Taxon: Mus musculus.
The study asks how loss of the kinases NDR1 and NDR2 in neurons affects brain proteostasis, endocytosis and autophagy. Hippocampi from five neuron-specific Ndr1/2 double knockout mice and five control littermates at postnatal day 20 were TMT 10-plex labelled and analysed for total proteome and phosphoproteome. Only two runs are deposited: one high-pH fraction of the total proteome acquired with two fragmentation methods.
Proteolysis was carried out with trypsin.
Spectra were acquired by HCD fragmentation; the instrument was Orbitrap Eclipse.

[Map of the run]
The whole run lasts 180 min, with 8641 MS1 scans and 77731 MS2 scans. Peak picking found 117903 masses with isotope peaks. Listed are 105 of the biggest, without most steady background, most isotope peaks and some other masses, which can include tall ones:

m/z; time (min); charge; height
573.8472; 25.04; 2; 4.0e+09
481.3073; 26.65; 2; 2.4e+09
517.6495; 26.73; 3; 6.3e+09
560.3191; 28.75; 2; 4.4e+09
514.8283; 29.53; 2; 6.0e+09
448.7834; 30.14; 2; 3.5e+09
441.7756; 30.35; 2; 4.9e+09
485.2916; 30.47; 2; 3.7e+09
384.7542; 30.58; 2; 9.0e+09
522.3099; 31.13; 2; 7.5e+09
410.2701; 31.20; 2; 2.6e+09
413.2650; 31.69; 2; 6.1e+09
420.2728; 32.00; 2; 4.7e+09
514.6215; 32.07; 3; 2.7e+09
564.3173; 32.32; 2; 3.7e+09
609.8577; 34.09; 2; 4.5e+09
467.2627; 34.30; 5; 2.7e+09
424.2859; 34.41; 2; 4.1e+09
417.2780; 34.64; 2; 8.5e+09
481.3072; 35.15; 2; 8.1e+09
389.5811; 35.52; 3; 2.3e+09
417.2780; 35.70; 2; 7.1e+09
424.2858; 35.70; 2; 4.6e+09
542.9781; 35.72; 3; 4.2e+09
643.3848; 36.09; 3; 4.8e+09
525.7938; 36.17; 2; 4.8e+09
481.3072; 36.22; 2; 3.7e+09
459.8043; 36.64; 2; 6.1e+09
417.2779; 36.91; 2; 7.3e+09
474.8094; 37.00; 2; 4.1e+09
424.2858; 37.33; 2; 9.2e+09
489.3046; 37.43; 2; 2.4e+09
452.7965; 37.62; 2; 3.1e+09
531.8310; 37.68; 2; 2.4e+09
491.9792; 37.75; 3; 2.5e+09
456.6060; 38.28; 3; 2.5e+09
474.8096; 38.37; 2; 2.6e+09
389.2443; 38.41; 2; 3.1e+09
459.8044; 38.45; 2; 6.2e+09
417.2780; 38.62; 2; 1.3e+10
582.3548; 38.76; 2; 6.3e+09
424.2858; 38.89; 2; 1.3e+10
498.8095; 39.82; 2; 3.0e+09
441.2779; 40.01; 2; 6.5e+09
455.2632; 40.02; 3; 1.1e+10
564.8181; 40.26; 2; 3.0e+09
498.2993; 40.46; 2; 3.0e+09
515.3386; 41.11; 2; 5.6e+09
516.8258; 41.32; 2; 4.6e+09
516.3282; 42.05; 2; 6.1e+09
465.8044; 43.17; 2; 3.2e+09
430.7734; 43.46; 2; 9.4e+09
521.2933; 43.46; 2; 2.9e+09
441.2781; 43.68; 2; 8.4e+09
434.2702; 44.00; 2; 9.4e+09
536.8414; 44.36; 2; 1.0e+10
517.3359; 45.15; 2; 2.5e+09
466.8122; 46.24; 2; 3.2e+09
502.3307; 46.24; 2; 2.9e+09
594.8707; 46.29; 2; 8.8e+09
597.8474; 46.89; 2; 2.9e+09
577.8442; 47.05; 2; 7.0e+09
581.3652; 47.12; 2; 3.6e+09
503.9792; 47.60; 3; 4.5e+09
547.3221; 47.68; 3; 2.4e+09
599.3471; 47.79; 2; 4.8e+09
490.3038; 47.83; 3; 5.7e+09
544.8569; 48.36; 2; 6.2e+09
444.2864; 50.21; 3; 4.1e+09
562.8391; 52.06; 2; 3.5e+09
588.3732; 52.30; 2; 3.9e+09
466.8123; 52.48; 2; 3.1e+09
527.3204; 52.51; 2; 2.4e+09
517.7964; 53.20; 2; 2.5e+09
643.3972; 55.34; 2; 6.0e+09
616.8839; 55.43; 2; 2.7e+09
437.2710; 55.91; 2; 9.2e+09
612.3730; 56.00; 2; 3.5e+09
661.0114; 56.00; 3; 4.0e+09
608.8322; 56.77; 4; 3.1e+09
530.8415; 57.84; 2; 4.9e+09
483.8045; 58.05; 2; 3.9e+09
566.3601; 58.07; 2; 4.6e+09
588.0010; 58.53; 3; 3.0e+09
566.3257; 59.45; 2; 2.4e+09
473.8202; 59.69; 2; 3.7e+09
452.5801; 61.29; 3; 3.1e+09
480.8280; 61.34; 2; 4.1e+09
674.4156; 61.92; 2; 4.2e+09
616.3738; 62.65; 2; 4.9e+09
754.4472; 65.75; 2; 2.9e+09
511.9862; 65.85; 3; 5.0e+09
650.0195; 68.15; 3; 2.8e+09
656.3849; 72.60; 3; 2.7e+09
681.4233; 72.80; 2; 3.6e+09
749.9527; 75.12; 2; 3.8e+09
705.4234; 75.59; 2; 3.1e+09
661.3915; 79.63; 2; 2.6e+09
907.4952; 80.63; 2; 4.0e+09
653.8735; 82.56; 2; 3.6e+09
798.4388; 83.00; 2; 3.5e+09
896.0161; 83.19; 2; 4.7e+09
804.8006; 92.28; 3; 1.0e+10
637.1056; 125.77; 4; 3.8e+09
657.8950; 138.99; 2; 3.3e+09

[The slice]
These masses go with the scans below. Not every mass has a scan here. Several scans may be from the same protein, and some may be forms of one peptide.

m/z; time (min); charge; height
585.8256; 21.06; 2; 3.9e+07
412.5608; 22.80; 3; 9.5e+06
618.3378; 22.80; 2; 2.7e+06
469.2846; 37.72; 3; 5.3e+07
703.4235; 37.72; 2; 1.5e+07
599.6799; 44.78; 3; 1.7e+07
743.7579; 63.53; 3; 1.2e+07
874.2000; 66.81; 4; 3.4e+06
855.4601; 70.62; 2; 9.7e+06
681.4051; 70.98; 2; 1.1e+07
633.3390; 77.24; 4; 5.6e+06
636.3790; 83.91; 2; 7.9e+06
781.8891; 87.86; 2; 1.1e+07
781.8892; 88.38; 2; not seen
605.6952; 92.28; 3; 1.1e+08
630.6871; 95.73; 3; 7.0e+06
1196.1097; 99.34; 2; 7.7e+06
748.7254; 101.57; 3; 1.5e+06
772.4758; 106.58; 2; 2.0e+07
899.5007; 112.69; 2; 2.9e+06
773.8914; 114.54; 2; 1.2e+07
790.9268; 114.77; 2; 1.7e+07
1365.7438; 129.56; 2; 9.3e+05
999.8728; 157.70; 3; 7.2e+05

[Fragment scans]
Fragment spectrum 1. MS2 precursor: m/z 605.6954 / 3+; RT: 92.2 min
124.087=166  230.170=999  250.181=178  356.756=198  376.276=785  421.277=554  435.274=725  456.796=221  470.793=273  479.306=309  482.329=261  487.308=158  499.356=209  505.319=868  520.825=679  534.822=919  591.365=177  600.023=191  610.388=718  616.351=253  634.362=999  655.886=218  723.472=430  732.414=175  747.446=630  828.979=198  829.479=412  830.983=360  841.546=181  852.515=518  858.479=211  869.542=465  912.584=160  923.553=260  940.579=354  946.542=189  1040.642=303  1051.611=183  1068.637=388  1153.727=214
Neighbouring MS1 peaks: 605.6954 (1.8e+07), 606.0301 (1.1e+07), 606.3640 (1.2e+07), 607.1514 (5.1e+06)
Possible identities:
- (+229.16)-LRQLEAQLEEK(+229.16) | 99%
Protein: Liprin-alpha-3 (Ppfia3, P60469)
Identified fragments:
ion	m/z
tag ion	230.170
b2^2	250.181
y1	376.276
b5^2	435.274
b6^2	470.793
b2-NH3	482.329
y2-H2O	487.308
b2	499.356
y2	505.319
b7^2	534.822
b8^2	591.365
prec-NH3^3	600.023
b3-NH3	610.388
y3-H2O	616.351
y3	634.362
b9^2	655.886
b4-NH3	723.472
y4	747.446
a5	841.546
b5-NH3	852.515
y5-NH3	858.479
b5	869.542
a6	912.584
b6-NH3	923.553
b6	940.579
y6	946.542
a7	1040.642
b7-NH3	1051.611
b7	1068.637

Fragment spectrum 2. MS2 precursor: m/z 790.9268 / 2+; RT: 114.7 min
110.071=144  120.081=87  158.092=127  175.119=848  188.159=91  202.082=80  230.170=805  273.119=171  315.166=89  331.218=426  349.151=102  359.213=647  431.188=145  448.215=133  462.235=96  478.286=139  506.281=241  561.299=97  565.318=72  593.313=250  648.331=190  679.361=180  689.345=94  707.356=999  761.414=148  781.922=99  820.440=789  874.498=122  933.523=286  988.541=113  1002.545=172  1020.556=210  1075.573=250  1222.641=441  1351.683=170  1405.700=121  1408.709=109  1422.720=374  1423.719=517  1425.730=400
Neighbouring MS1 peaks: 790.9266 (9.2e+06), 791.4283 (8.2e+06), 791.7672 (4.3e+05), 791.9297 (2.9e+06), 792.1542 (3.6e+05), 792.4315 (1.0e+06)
Possible identities:
- (+229.16)-EFSNLISLGTDR | 99%
Protein: Liprin-alpha-3 (Ppfia3, P60469)
Identified fragments:
ion	m/z
immonium F	120.081
y1-NH3	158.092
y1	175.119
int SN	202.082
tag ion	230.170
y2-NH3	273.119
int SNL	315.166
a1	331.218
int FSN	349.151
b1	359.213
y4-NH3	431.188
y4	448.215
int FSNL	462.235
a2	478.286
b2	506.281
y5	561.299
a3	565.318
b3	593.313
y6	648.331
a4	679.361
b4-H2O	689.345
b4	707.356
y7	761.414
prec-H2O^2	781.922
b5	820.440
y8	874.498
b6	933.523
y9	988.541
b7-H2O	1002.545
b7	1020.556
y10	1075.573
y11	1222.641

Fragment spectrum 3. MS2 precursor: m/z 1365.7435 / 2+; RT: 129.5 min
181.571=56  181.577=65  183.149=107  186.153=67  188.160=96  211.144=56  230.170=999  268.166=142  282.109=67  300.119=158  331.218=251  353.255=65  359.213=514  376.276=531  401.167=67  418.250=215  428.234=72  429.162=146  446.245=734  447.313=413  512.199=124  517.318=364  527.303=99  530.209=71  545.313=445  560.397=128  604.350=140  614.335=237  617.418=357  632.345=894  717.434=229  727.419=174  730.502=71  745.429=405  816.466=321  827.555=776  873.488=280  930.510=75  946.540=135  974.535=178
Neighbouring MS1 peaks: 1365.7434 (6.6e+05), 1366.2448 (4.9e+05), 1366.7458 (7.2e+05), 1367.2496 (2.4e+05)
Possible identities:
- (+229.16)-ESVSLAGTPSDETLATDPLGLAK(+229.16) | 99%
Protein: Liprin-alpha-3 (Ppfia3, P60469)
Identified fragments:
ion	m/z
int PL-CO	183.149
int PL	211.144
tag ion	230.170
int PLG	268.166
int PSD-H2O	282.109
int PSD	300.119
a1	331.218
b1	359.213
y1	376.276
int TPSD	401.167
a2	418.250
b2-H2O	428.234
int PSDE	429.162
b2	446.245
y2	447.313
a3	517.318
b3-H2O	527.303
int PSDET	530.209
b3	545.313
y3	560.397
a4	604.350
b4-H2O	614.335
y4	617.418
b4	632.345
a5	717.434
b5-H2O	727.419
y5	730.502
b5	745.429
b6	816.466
y6	827.555
b7	873.488
a8	946.540
b8	974.535

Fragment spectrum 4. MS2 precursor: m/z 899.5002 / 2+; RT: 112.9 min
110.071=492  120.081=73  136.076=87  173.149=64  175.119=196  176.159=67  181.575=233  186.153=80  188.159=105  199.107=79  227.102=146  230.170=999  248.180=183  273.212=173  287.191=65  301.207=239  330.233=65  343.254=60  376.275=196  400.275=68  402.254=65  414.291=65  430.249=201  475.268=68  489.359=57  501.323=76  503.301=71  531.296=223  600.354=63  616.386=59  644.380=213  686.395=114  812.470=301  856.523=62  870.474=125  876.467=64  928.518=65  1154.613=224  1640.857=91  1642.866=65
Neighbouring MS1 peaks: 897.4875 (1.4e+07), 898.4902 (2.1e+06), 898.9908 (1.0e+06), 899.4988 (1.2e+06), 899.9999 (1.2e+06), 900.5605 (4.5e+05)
Possible identities:
- (+229.16)-AETLPEIEAQLAQR | 99%
Protein: Liprin-alpha-3 (Ppfia3, P60469)
Identified fragments:
ion	m/z
y1	175.119
tag ion	230.170
a1	273.212
b1	301.207
a2	402.254
b2	430.249
a3	503.301
b3	531.296
a4	616.386
b4	644.380
y6	686.395
b6	870.474
y8	928.518
y10	1154.613

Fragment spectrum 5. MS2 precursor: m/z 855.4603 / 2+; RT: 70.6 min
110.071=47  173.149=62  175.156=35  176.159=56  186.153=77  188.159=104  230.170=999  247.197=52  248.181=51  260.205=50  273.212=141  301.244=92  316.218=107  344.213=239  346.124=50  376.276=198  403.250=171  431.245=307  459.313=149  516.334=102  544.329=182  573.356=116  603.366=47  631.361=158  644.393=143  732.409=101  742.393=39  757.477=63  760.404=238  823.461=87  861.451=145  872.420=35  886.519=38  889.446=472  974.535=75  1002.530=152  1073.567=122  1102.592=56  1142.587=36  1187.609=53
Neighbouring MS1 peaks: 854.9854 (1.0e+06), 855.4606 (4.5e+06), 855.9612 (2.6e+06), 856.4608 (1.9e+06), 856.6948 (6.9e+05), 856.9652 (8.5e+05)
Possible identities:
- (+229.16)-NSLSEEIANM(+15.99)K(+229.16) | 99%
Protein: Liprin-alpha-3 (Ppfia3, P60469)
Identified fragments:
ion	m/z
tag ion	230.170
a1	316.218
b1	344.213
int SEE	346.124
y1	376.276
a2	403.250
b2	431.245
y2-CH4SO	459.313
a3	516.334
b3	544.329
y3-CH4SO	573.356
a4	603.366
b4	631.361
y4-CH4SO	644.393
a5	732.409
b5-H2O	742.393
y5-CH4SO	757.477
b5	760.404
prec-CH4SO^2	823.461
a6	861.451
b6-NH3	872.420
y6-CH4SO	886.519
b6	889.446
a7	974.535
b7	1002.530
b8	1073.567
y8-CH4SO	1102.592
b9	1187.609

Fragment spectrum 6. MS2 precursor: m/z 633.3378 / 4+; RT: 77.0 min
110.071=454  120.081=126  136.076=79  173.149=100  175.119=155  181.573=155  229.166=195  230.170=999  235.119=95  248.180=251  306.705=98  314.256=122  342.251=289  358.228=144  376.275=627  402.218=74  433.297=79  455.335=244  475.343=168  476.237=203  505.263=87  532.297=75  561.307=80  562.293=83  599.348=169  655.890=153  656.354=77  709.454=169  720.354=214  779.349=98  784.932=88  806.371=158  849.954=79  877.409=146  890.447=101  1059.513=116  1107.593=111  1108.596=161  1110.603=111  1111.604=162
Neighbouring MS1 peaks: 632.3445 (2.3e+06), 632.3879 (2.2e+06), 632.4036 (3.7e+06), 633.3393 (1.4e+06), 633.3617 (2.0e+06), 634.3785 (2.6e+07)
Possible identities:
- (+229.16)-QM(+15.99)SQLEEELGTAHRELGK(+229.16) | 90%
Protein: Liprin-alpha-3 (Ppfia3, P60469)
Identified fragments:
ion	m/z
immonium H	110.071
tag ion	230.170
b1	358.228
y1	376.275
y2	433.297
b2	505.263
y9^2	599.348
y10^2	655.890
b4-CH4SO	656.354
b4	720.354
y12^2	784.932

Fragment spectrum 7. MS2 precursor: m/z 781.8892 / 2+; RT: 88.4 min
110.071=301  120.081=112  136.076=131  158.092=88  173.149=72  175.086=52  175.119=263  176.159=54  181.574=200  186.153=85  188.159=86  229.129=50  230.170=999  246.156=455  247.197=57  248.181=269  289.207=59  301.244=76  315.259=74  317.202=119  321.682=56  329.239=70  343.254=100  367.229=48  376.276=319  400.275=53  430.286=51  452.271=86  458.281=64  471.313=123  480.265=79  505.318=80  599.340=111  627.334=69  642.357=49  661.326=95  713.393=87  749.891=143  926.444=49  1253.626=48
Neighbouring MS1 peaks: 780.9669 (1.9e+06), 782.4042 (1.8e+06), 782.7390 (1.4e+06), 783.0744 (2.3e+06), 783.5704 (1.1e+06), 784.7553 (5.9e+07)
Possible identities:
- (+229.16)-SYFM(+15.99)ESLVDAR | 99%
Protein: Liprin-alpha-3 (Ppfia3, P60469)
Identified fragments:
ion	m/z
immonium F	120.081
immonium Y	136.076
y1-NH3	158.092
y1	175.119
y2-NH3	229.129
tag ion	230.170
y2	246.156
a1	289.207
b1	317.202
y6-H2O^2	321.682
a2	452.271
b2	480.265
a3	599.340
b3	627.334
y6-H2O	642.357
prec-CH4SO^2	749.891
b6-CH4SO	926.444
b9-CH4SO	1253.626

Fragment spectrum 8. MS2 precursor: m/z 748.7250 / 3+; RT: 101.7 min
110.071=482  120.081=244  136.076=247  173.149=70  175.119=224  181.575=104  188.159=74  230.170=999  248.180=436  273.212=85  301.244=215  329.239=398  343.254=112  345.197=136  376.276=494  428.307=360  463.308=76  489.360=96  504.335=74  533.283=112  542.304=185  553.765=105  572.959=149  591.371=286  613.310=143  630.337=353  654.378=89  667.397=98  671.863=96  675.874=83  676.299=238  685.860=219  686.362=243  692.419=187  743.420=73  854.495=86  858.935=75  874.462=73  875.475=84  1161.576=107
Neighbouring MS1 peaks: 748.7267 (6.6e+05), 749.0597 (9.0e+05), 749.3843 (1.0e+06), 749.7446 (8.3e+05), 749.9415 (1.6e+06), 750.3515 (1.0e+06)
Possible identities:
- (+229.16)-DLRGVTPDSAEMLPPNFR | 90%
Protein: Liprin-alpha-3 (Ppfia3, P60469)
Identified fragments:
ion	m/z
immonium F	120.081
y1	175.119
tag ion	230.170
b1	345.197
y4	533.283
b8^2	542.304
y5-NH3	613.310
y5	630.337
b4-NH3	654.378
b11^2	685.860
b11^2 M+1	686.362
y6	743.420
b6-NH3	854.495
y7	874.462
y10	1161.576

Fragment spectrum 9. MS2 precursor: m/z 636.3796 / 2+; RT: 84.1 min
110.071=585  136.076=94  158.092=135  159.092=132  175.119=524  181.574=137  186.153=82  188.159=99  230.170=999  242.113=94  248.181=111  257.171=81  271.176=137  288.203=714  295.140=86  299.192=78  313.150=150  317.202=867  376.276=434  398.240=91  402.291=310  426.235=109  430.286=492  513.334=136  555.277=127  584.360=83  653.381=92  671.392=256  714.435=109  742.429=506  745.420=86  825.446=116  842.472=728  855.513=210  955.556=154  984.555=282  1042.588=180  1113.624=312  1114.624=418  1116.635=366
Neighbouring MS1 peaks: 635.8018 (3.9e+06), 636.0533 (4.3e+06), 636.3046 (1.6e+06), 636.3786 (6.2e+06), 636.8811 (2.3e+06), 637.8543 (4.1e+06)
Possible identities:
- (+229.16)-SLPGSALELR | 99%
Protein: Liprin-alpha-3 (Ppfia3, P60469)
Identified fragments:
ion	m/z
y1-NH3	158.092
y1	175.119
tag ion	230.170
int PGS	242.113
y2-NH3	271.176
y2	288.203
int PGSA	313.150
b1	317.202
a2	402.291
int PGSAL	426.235
b2	430.286
int PGSALE	555.277
b4	584.360
b5-H2O	653.381
b5	671.392
a6	714.435
b6	742.429
y7	745.420
y8-NH3	825.446
y8	842.472
b7	855.513
y9	955.556
b8	984.555

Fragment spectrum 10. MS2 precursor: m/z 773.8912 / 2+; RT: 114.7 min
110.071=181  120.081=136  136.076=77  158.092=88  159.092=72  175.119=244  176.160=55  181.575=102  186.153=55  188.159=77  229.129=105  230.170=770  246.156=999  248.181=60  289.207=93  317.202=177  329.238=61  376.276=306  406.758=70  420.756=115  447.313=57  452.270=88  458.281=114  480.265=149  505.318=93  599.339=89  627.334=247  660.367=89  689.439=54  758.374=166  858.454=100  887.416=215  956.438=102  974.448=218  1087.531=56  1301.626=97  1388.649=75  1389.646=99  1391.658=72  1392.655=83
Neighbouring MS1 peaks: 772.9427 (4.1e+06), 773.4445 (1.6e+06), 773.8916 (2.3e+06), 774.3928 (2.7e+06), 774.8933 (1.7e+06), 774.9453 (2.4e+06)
Against scan 7, the neutral mass is about 16.00 Da lighter. The peaks in common include scan 7's b1, b2, b3, y1 and y2.
Possible identities:
- (+229.16)-SYFMESLVDAR | 99%
Protein: Liprin-alpha-3 (Ppfia3, P60469)
Identified fragments:
ion	m/z
immonium F	120.081
immonium Y	136.076
y1-NH3	158.092
y1	175.119
y2-NH3	229.129
tag ion	230.170
y2	246.156
a1	289.207
b1	317.202
a2	452.270
b2	480.265
a3	599.339
b3	627.334
y6	660.367
b4	758.374
b5	887.416
b6-H2O	956.438
b6	974.448
b7	1087.531
b9	1301.626

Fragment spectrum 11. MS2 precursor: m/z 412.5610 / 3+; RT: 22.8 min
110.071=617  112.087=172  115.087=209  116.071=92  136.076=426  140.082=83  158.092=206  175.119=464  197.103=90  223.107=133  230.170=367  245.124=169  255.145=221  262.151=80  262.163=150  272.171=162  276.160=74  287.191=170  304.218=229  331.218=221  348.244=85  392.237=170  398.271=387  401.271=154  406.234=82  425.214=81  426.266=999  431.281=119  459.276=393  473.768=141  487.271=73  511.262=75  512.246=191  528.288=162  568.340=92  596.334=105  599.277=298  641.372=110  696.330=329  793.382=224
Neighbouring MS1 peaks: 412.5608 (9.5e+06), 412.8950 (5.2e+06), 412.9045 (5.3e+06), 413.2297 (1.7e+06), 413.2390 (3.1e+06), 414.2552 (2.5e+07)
Possible identities:
- (+229.16)-GRPPSSYSR | 99%
Protein: Liprin-alpha-3 (Ppfia3, P60469)
Identified fragments:
ion	m/z
immonium R-NH3	112.087
immonium Y	136.076
y1-NH3	158.092
y1	175.119
tag ion	230.170
y2-NH3	245.124
y2	262.151
b3-NH3^2	262.163
b1	287.191
b6^2	406.234
y3	425.214
b2-NH3	426.266
y4	512.246
y5	599.277
y6	696.330
y7	793.382

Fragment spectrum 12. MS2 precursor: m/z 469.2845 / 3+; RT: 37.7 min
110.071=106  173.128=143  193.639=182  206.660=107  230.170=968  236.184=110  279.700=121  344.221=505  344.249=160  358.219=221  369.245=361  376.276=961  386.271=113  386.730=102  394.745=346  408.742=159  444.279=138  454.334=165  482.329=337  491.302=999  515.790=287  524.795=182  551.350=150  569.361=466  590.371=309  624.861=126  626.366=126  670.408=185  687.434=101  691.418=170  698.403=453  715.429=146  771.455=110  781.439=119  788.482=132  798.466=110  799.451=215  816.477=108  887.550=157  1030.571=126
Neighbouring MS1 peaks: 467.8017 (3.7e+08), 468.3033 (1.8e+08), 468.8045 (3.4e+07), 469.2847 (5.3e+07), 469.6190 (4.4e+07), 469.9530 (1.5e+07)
Possible identities:
- (+229.16)-RLSETVDK(+229.16) | 99%
Protein: Liprin-alpha-3 (Ppfia3, P60469)
Identified fragments:
ion	m/z
b1^2	193.639
tag ion	230.170
b4^2	358.219
y1	376.276
b1	386.271
b5^2	408.742
b2-NH3	482.329
y2	491.302
b7^2	515.790
b3-NH3	569.361
y3	590.371
a4	687.434
y4	691.418
b4-NH3	698.403
b4	715.429
a5	788.482
b5-H2O	798.466
b5-NH3	799.451
b5	816.477
b7	1030.571

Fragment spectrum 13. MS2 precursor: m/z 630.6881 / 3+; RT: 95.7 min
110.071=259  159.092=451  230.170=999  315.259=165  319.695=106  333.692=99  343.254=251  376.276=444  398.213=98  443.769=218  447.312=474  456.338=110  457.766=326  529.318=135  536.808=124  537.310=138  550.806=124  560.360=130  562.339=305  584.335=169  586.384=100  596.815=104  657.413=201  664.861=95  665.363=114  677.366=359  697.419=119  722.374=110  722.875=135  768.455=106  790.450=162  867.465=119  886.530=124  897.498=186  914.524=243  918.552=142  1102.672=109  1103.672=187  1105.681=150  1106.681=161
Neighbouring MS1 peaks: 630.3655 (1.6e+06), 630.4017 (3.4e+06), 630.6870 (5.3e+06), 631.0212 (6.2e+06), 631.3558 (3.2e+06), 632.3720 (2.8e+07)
Possible identities:
- (+229.16)-SRQLAEWLDDAK(+229.16) | 99%
Protein: Liprin-alpha-3 (Ppfia3, P60469)
Identified fragments:
ion	m/z
immonium W	159.092
tag ion	230.170
y1	376.276
y2	447.312
b6^2	457.766
b7^2	550.806
y3	562.339
b3-NH3	584.335
b9^2	664.861
b9^2 M+1	665.363
y4	677.366
b4-NH3	697.419
b10^2	722.374
b10^2 M+1	722.875
b5-NH3	768.455
y5	790.450
a6	886.530
b6-NH3	897.498
b6	914.524

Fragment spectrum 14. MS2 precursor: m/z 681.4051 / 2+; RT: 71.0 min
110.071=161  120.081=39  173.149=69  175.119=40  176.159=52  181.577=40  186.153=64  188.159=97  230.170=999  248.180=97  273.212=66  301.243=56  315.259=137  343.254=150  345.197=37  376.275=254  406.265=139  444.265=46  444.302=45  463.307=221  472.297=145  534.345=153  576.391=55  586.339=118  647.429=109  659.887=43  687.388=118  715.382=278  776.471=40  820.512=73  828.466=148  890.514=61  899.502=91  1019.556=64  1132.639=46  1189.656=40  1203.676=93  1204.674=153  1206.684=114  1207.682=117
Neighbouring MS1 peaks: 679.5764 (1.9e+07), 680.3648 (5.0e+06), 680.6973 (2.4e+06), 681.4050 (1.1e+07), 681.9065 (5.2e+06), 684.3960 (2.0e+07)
Possible identities:
- (+229.16)-LENELASK(+229.16) | 99%
Protein: Liprin-alpha-3 (Ppfia3, P60469)
Identified fragments:
ion	m/z
tag ion	230.170
a1	315.259
b1	343.254
y1	376.275
a2	444.302
y2	463.307
b2	472.297
y3	534.345
b3	586.339
y4	647.429
a4	687.388
b4	715.382
y5	776.471
b5	828.466
y6	890.514
b6	899.502
y7	1019.556

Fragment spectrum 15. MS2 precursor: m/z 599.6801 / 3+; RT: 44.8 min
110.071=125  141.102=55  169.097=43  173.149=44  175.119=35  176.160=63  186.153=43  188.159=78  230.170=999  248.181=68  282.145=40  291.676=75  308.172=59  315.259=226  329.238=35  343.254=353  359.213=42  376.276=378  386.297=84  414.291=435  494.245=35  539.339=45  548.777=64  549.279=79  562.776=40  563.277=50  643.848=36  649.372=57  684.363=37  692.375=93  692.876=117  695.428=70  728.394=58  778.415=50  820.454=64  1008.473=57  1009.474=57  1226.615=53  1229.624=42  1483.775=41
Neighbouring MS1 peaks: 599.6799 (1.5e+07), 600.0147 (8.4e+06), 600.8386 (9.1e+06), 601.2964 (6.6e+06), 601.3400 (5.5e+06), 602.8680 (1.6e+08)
Possible identities:
- (+229.16)-LAPPSPAREGTDK(+229.16) | 99%
Protein: Liprin-alpha-3 (Ppfia3, P60469)
Identified fragments:
ion	m/z
int AP-CO	141.102
int AP	169.097
tag ion	230.170
int PPS	282.145
a1	315.259
b1	343.254
y1	376.276
a2	386.297
b2	414.291
y10^2	643.848
y4	649.372
y11^2	692.375
y11^2 M+1	692.876
b5	695.428
y5	778.415

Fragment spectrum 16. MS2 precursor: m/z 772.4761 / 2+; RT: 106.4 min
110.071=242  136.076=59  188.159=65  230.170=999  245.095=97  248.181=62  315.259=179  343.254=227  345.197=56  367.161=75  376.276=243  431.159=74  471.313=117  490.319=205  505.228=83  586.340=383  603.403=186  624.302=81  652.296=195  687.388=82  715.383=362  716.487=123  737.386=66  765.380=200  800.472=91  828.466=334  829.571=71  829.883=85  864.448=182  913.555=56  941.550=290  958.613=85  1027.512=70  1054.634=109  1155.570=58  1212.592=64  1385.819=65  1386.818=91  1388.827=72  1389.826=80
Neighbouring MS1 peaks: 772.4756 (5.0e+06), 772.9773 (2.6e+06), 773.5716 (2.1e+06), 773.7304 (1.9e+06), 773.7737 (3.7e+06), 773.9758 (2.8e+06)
Possible identities:
- (+229.16)-LQDELLLNK(+229.16) | 99%
Protein: Liprin-alpha-3 (Ppfia3, P60469)
Identified fragments:
ion	m/z
tag ion	230.170
a1	315.259
b1	343.254
y1	376.276
b2	471.313
y2	490.319
b3	586.340
y3	603.403
a4	687.388
b4	715.383
y4	716.487
a5	800.472
b5	828.466
y5	829.571
a6	913.555
b6	941.550
y6	958.613
b7	1054.634

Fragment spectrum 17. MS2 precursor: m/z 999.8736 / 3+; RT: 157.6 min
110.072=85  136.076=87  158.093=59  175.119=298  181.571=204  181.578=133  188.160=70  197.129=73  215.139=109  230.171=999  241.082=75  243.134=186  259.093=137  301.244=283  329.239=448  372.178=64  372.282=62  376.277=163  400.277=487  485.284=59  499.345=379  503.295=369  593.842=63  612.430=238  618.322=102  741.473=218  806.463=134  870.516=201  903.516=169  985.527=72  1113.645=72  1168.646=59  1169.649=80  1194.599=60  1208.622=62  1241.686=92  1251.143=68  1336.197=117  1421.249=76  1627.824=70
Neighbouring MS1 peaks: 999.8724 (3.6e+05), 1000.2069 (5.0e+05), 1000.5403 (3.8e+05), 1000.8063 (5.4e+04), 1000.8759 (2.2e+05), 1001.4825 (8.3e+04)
Possible identities:
- (+229.16)-VAVLEEELELSNQEALNLRDQLSR | 90%
Protein: Liprin-alpha-3 (Ppfia3, P60469)
Identified fragments:
ion	m/z
y1-NH3	158.093
y1	175.119
int LE-CO	215.139
tag ion	230.171
int EE-H2O	241.082
int LE	243.134
int EE	259.093
a1	301.244
b1	329.239
int LEE	372.178
a2	372.282
b2	400.277
y4-H2O	485.284
b3	499.345
y4	503.295
b4	612.430
y5	618.322
b5	741.473
b6	870.516
y10-NH3	1168.646
y10-NH3 M+1	1169.649
b9	1241.686

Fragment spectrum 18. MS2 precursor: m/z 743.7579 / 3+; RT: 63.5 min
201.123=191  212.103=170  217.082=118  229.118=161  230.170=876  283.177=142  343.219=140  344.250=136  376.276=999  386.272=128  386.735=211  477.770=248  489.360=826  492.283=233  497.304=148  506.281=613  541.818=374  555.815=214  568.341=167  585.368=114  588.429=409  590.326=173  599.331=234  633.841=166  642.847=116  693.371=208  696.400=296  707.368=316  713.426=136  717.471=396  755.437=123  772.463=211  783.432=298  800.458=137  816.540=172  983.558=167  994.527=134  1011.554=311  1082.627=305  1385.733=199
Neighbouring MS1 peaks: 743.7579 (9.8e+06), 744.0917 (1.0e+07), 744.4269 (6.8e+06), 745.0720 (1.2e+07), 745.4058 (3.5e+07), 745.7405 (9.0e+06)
Possible identities:
- (+229.16)-RQAQSPGGVSSEVEVLK(+229.16) | 99%
Protein: Liprin-alpha-3 (Ppfia3, P60469)
Identified fragments:
ion	m/z
int EV-CO	201.123
int PGG	212.103
int SE	217.082
int EV	229.118
tag ion	230.170
y1	376.276
b1	386.272
b7^2	477.770
y2	489.360
b2-NH3	497.304
b8^2	506.281
b9^2	555.815
b3-NH3	568.341
b3	585.368
y3	588.429
b10-H2O^2	590.326
b10^2	599.331
b11-H2O^2	633.841
b11^2	642.847
b4-NH3	696.400
b12^2	707.368
b4	713.426
y4	717.471
a5	772.463
b5-NH3	783.432
b5	800.458
y5	816.540
a8	983.558
b8-NH3	994.527
b8	1011.554

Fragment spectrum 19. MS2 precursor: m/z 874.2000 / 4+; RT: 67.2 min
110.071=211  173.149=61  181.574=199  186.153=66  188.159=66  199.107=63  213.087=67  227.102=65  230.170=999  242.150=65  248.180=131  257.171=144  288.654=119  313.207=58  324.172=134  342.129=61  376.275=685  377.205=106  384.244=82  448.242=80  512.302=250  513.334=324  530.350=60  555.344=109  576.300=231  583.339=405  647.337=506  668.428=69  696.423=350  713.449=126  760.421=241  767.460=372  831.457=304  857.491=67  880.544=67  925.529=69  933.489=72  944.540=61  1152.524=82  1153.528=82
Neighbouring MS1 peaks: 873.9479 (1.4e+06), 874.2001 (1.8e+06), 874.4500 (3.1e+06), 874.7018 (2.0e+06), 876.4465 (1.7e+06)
Possible identities:
- (+229.16)-M(+15.99)AQALALQAGSPEDGAPPRGSESTPDSLHK(+229.16) as its M+1 isotope | 90%
Protein: Liprin-alpha-3 (Ppfia3, P60469)
Identified fragments:
ion	m/z
immonium H	110.071
int TP	199.107
int PD	213.087
int PE	227.102
tag ion	230.170
int LQ	242.150
y2^2	257.171
int PED	342.129
y1	376.275
b1	377.205
b2-CH4SO	384.244
b2	448.242
b3-CH4SO	512.302
y2	513.334
b3	576.300
b4-CH4SO	583.339
b4	647.337
y4-NH3	696.423
y4	713.449
b5	760.421
b6-CH4SO	767.460
b6	831.457
b7-CH4SO	880.544
y6	925.529
b7	944.540

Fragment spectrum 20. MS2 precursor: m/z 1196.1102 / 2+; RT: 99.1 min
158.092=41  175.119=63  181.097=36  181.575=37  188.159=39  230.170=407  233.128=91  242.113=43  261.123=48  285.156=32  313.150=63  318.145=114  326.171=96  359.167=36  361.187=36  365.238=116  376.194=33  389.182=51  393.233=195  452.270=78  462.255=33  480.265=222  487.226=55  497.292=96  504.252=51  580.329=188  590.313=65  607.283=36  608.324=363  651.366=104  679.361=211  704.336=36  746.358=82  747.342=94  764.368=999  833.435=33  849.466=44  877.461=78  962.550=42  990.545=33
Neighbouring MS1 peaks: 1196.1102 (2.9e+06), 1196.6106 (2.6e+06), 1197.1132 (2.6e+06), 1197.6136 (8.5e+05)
Possible identities:
- (+229.16)-YSQAPTLPSGAPLDPYGAGSGR | 90%
Protein: Liprin-alpha-3 (Ppfia3, P60469)
Identified fragments:
ion	m/z
y1-NH3	158.092
y1	175.119
tag ion	230.170
int PY-CO	233.128
int PSG	242.113
int PY	261.123
int PSGA	313.150
int PYG	318.145
int PLD	326.171
y4-NH3	359.167
a1	365.238
y4	376.194
int PYGA	389.182
b1	393.233
a2	452.270
b2-H2O	462.255
b2	480.265
y6-NH3	487.226
y6	504.252
a3	580.329
b3-H2O	590.313
b3	608.324
a4	651.366
b4	679.361
y8-H2O	746.358
y8-NH3	747.342
y8	764.368
a6	849.466
b6	877.461
a7	962.550
b7	990.545

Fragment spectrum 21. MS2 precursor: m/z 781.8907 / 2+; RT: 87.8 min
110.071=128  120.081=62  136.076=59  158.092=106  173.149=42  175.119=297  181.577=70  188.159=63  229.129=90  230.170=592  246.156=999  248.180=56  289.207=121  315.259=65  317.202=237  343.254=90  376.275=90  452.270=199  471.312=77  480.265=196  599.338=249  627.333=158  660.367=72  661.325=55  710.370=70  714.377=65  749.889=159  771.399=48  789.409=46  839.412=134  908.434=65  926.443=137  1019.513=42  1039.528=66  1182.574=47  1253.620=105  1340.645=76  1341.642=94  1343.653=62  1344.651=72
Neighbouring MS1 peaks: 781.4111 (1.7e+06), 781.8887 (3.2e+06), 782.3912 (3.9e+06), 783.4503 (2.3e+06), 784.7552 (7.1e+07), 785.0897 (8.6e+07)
The same precursor as scan 7. The peaks in common include that scan's b1, b2, b3, y1 and y2.
Possible identities:
- (+229.16)-SYFM(+15.99)ESLVDAR | 99%
Protein: Liprin-alpha-3 (Ppfia3, P60469)
Identified fragments:
ion	m/z
immonium F	120.081
immonium Y	136.076
y1-NH3	158.092
y1	175.119
y2-NH3	229.129
tag ion	230.170
y2	246.156
a1	289.207
b1	317.202
a2	452.270
b2	480.265
a3	599.338
b3	627.333
y6	660.367
b4-CH4SO	710.370
prec-CH4SO^2	749.889
y7-H2O	771.399
y7	789.409
b5-CH4SO	839.412
b6-CH4SO	926.443
y9-CH4SO	1019.513
b7-CH4SO	1039.528
y10-CH4SO	1182.574
b9-CH4SO	1253.620

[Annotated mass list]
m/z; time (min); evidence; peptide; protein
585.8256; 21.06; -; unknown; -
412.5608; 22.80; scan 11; (+229.16)-GRPPSSYSR; Ppfia3
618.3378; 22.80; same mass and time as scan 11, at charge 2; (+229.16)-GRPPSSYSR; Ppfia3
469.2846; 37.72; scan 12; (+229.16)-RLSETVDK(+229.16); Ppfia3
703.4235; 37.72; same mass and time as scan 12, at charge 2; (+229.16)-RLSETVDK(+229.16); Ppfia3
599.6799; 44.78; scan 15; (+229.16)-LAPPSPAREGTDK(+229.16); Ppfia3
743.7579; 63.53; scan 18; (+229.16)-RQAQSPGGVSSEVEVLK(+229.16); Ppfia3
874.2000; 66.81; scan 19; (+229.16)-M(+15.99)AQALALQAGSPEDGAPPRGSESTPDSLHK(+229.16) as its M+1 isotope; Ppfia3
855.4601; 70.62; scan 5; (+229.16)-NSLSEEIANM(+15.99)K(+229.16); Ppfia3
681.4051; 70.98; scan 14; (+229.16)-LENELASK(+229.16); Ppfia3
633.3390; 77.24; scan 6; (+229.16)-QM(+15.99)SQLEEELGTAHRELGK(+229.16); Ppfia3
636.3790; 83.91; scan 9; (+229.16)-SLPGSALELR; Ppfia3
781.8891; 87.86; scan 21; (+229.16)-SYFM(+15.99)ESLVDAR; Ppfia3
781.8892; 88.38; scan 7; (+229.16)-SYFM(+15.99)ESLVDAR; Ppfia3
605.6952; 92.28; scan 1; (+229.16)-LRQLEAQLEEK(+229.16); Ppfia3
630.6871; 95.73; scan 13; (+229.16)-SRQLAEWLDDAK(+229.16); Ppfia3
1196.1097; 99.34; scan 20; (+229.16)-YSQAPTLPSGAPLDPYGAGSGR; Ppfia3
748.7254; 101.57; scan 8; (+229.16)-DLRGVTPDSAEMLPPNFR; Ppfia3
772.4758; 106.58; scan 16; (+229.16)-LQDELLLNK(+229.16); Ppfia3
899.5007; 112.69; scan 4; (+229.16)-AETLPEIEAQLAQR; Ppfia3
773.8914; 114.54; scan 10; (+229.16)-SYFMESLVDAR; Ppfia3
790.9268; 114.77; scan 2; (+229.16)-EFSNLISLGTDR; Ppfia3
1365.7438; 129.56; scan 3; (+229.16)-ESVSLAGTPSDETLATDPLGLAK(+229.16); Ppfia3
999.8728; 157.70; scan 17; (+229.16)-VAVLEEELELSNQEALNLRDQLSR; Ppfia3

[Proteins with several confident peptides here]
- Scans 1, 2, 3, 4, 5, 6, 7, 8, 9, 10, 11, 12, 13, 14, 15, 16, 17, 18, 19, 20 and 21: 19 peptides of Liprin-alpha-3 (Ppfia3, P60469). These scans cover residues 138-154, 181-204, 262-279, 329-336, 347-358, 368-381, 399-409, 429-436, 460-470, 472-480, 499-539, 679-691, 727-756, 785-807, 972-982, 1103-1114 and 1138-1155 of its 1194 residues.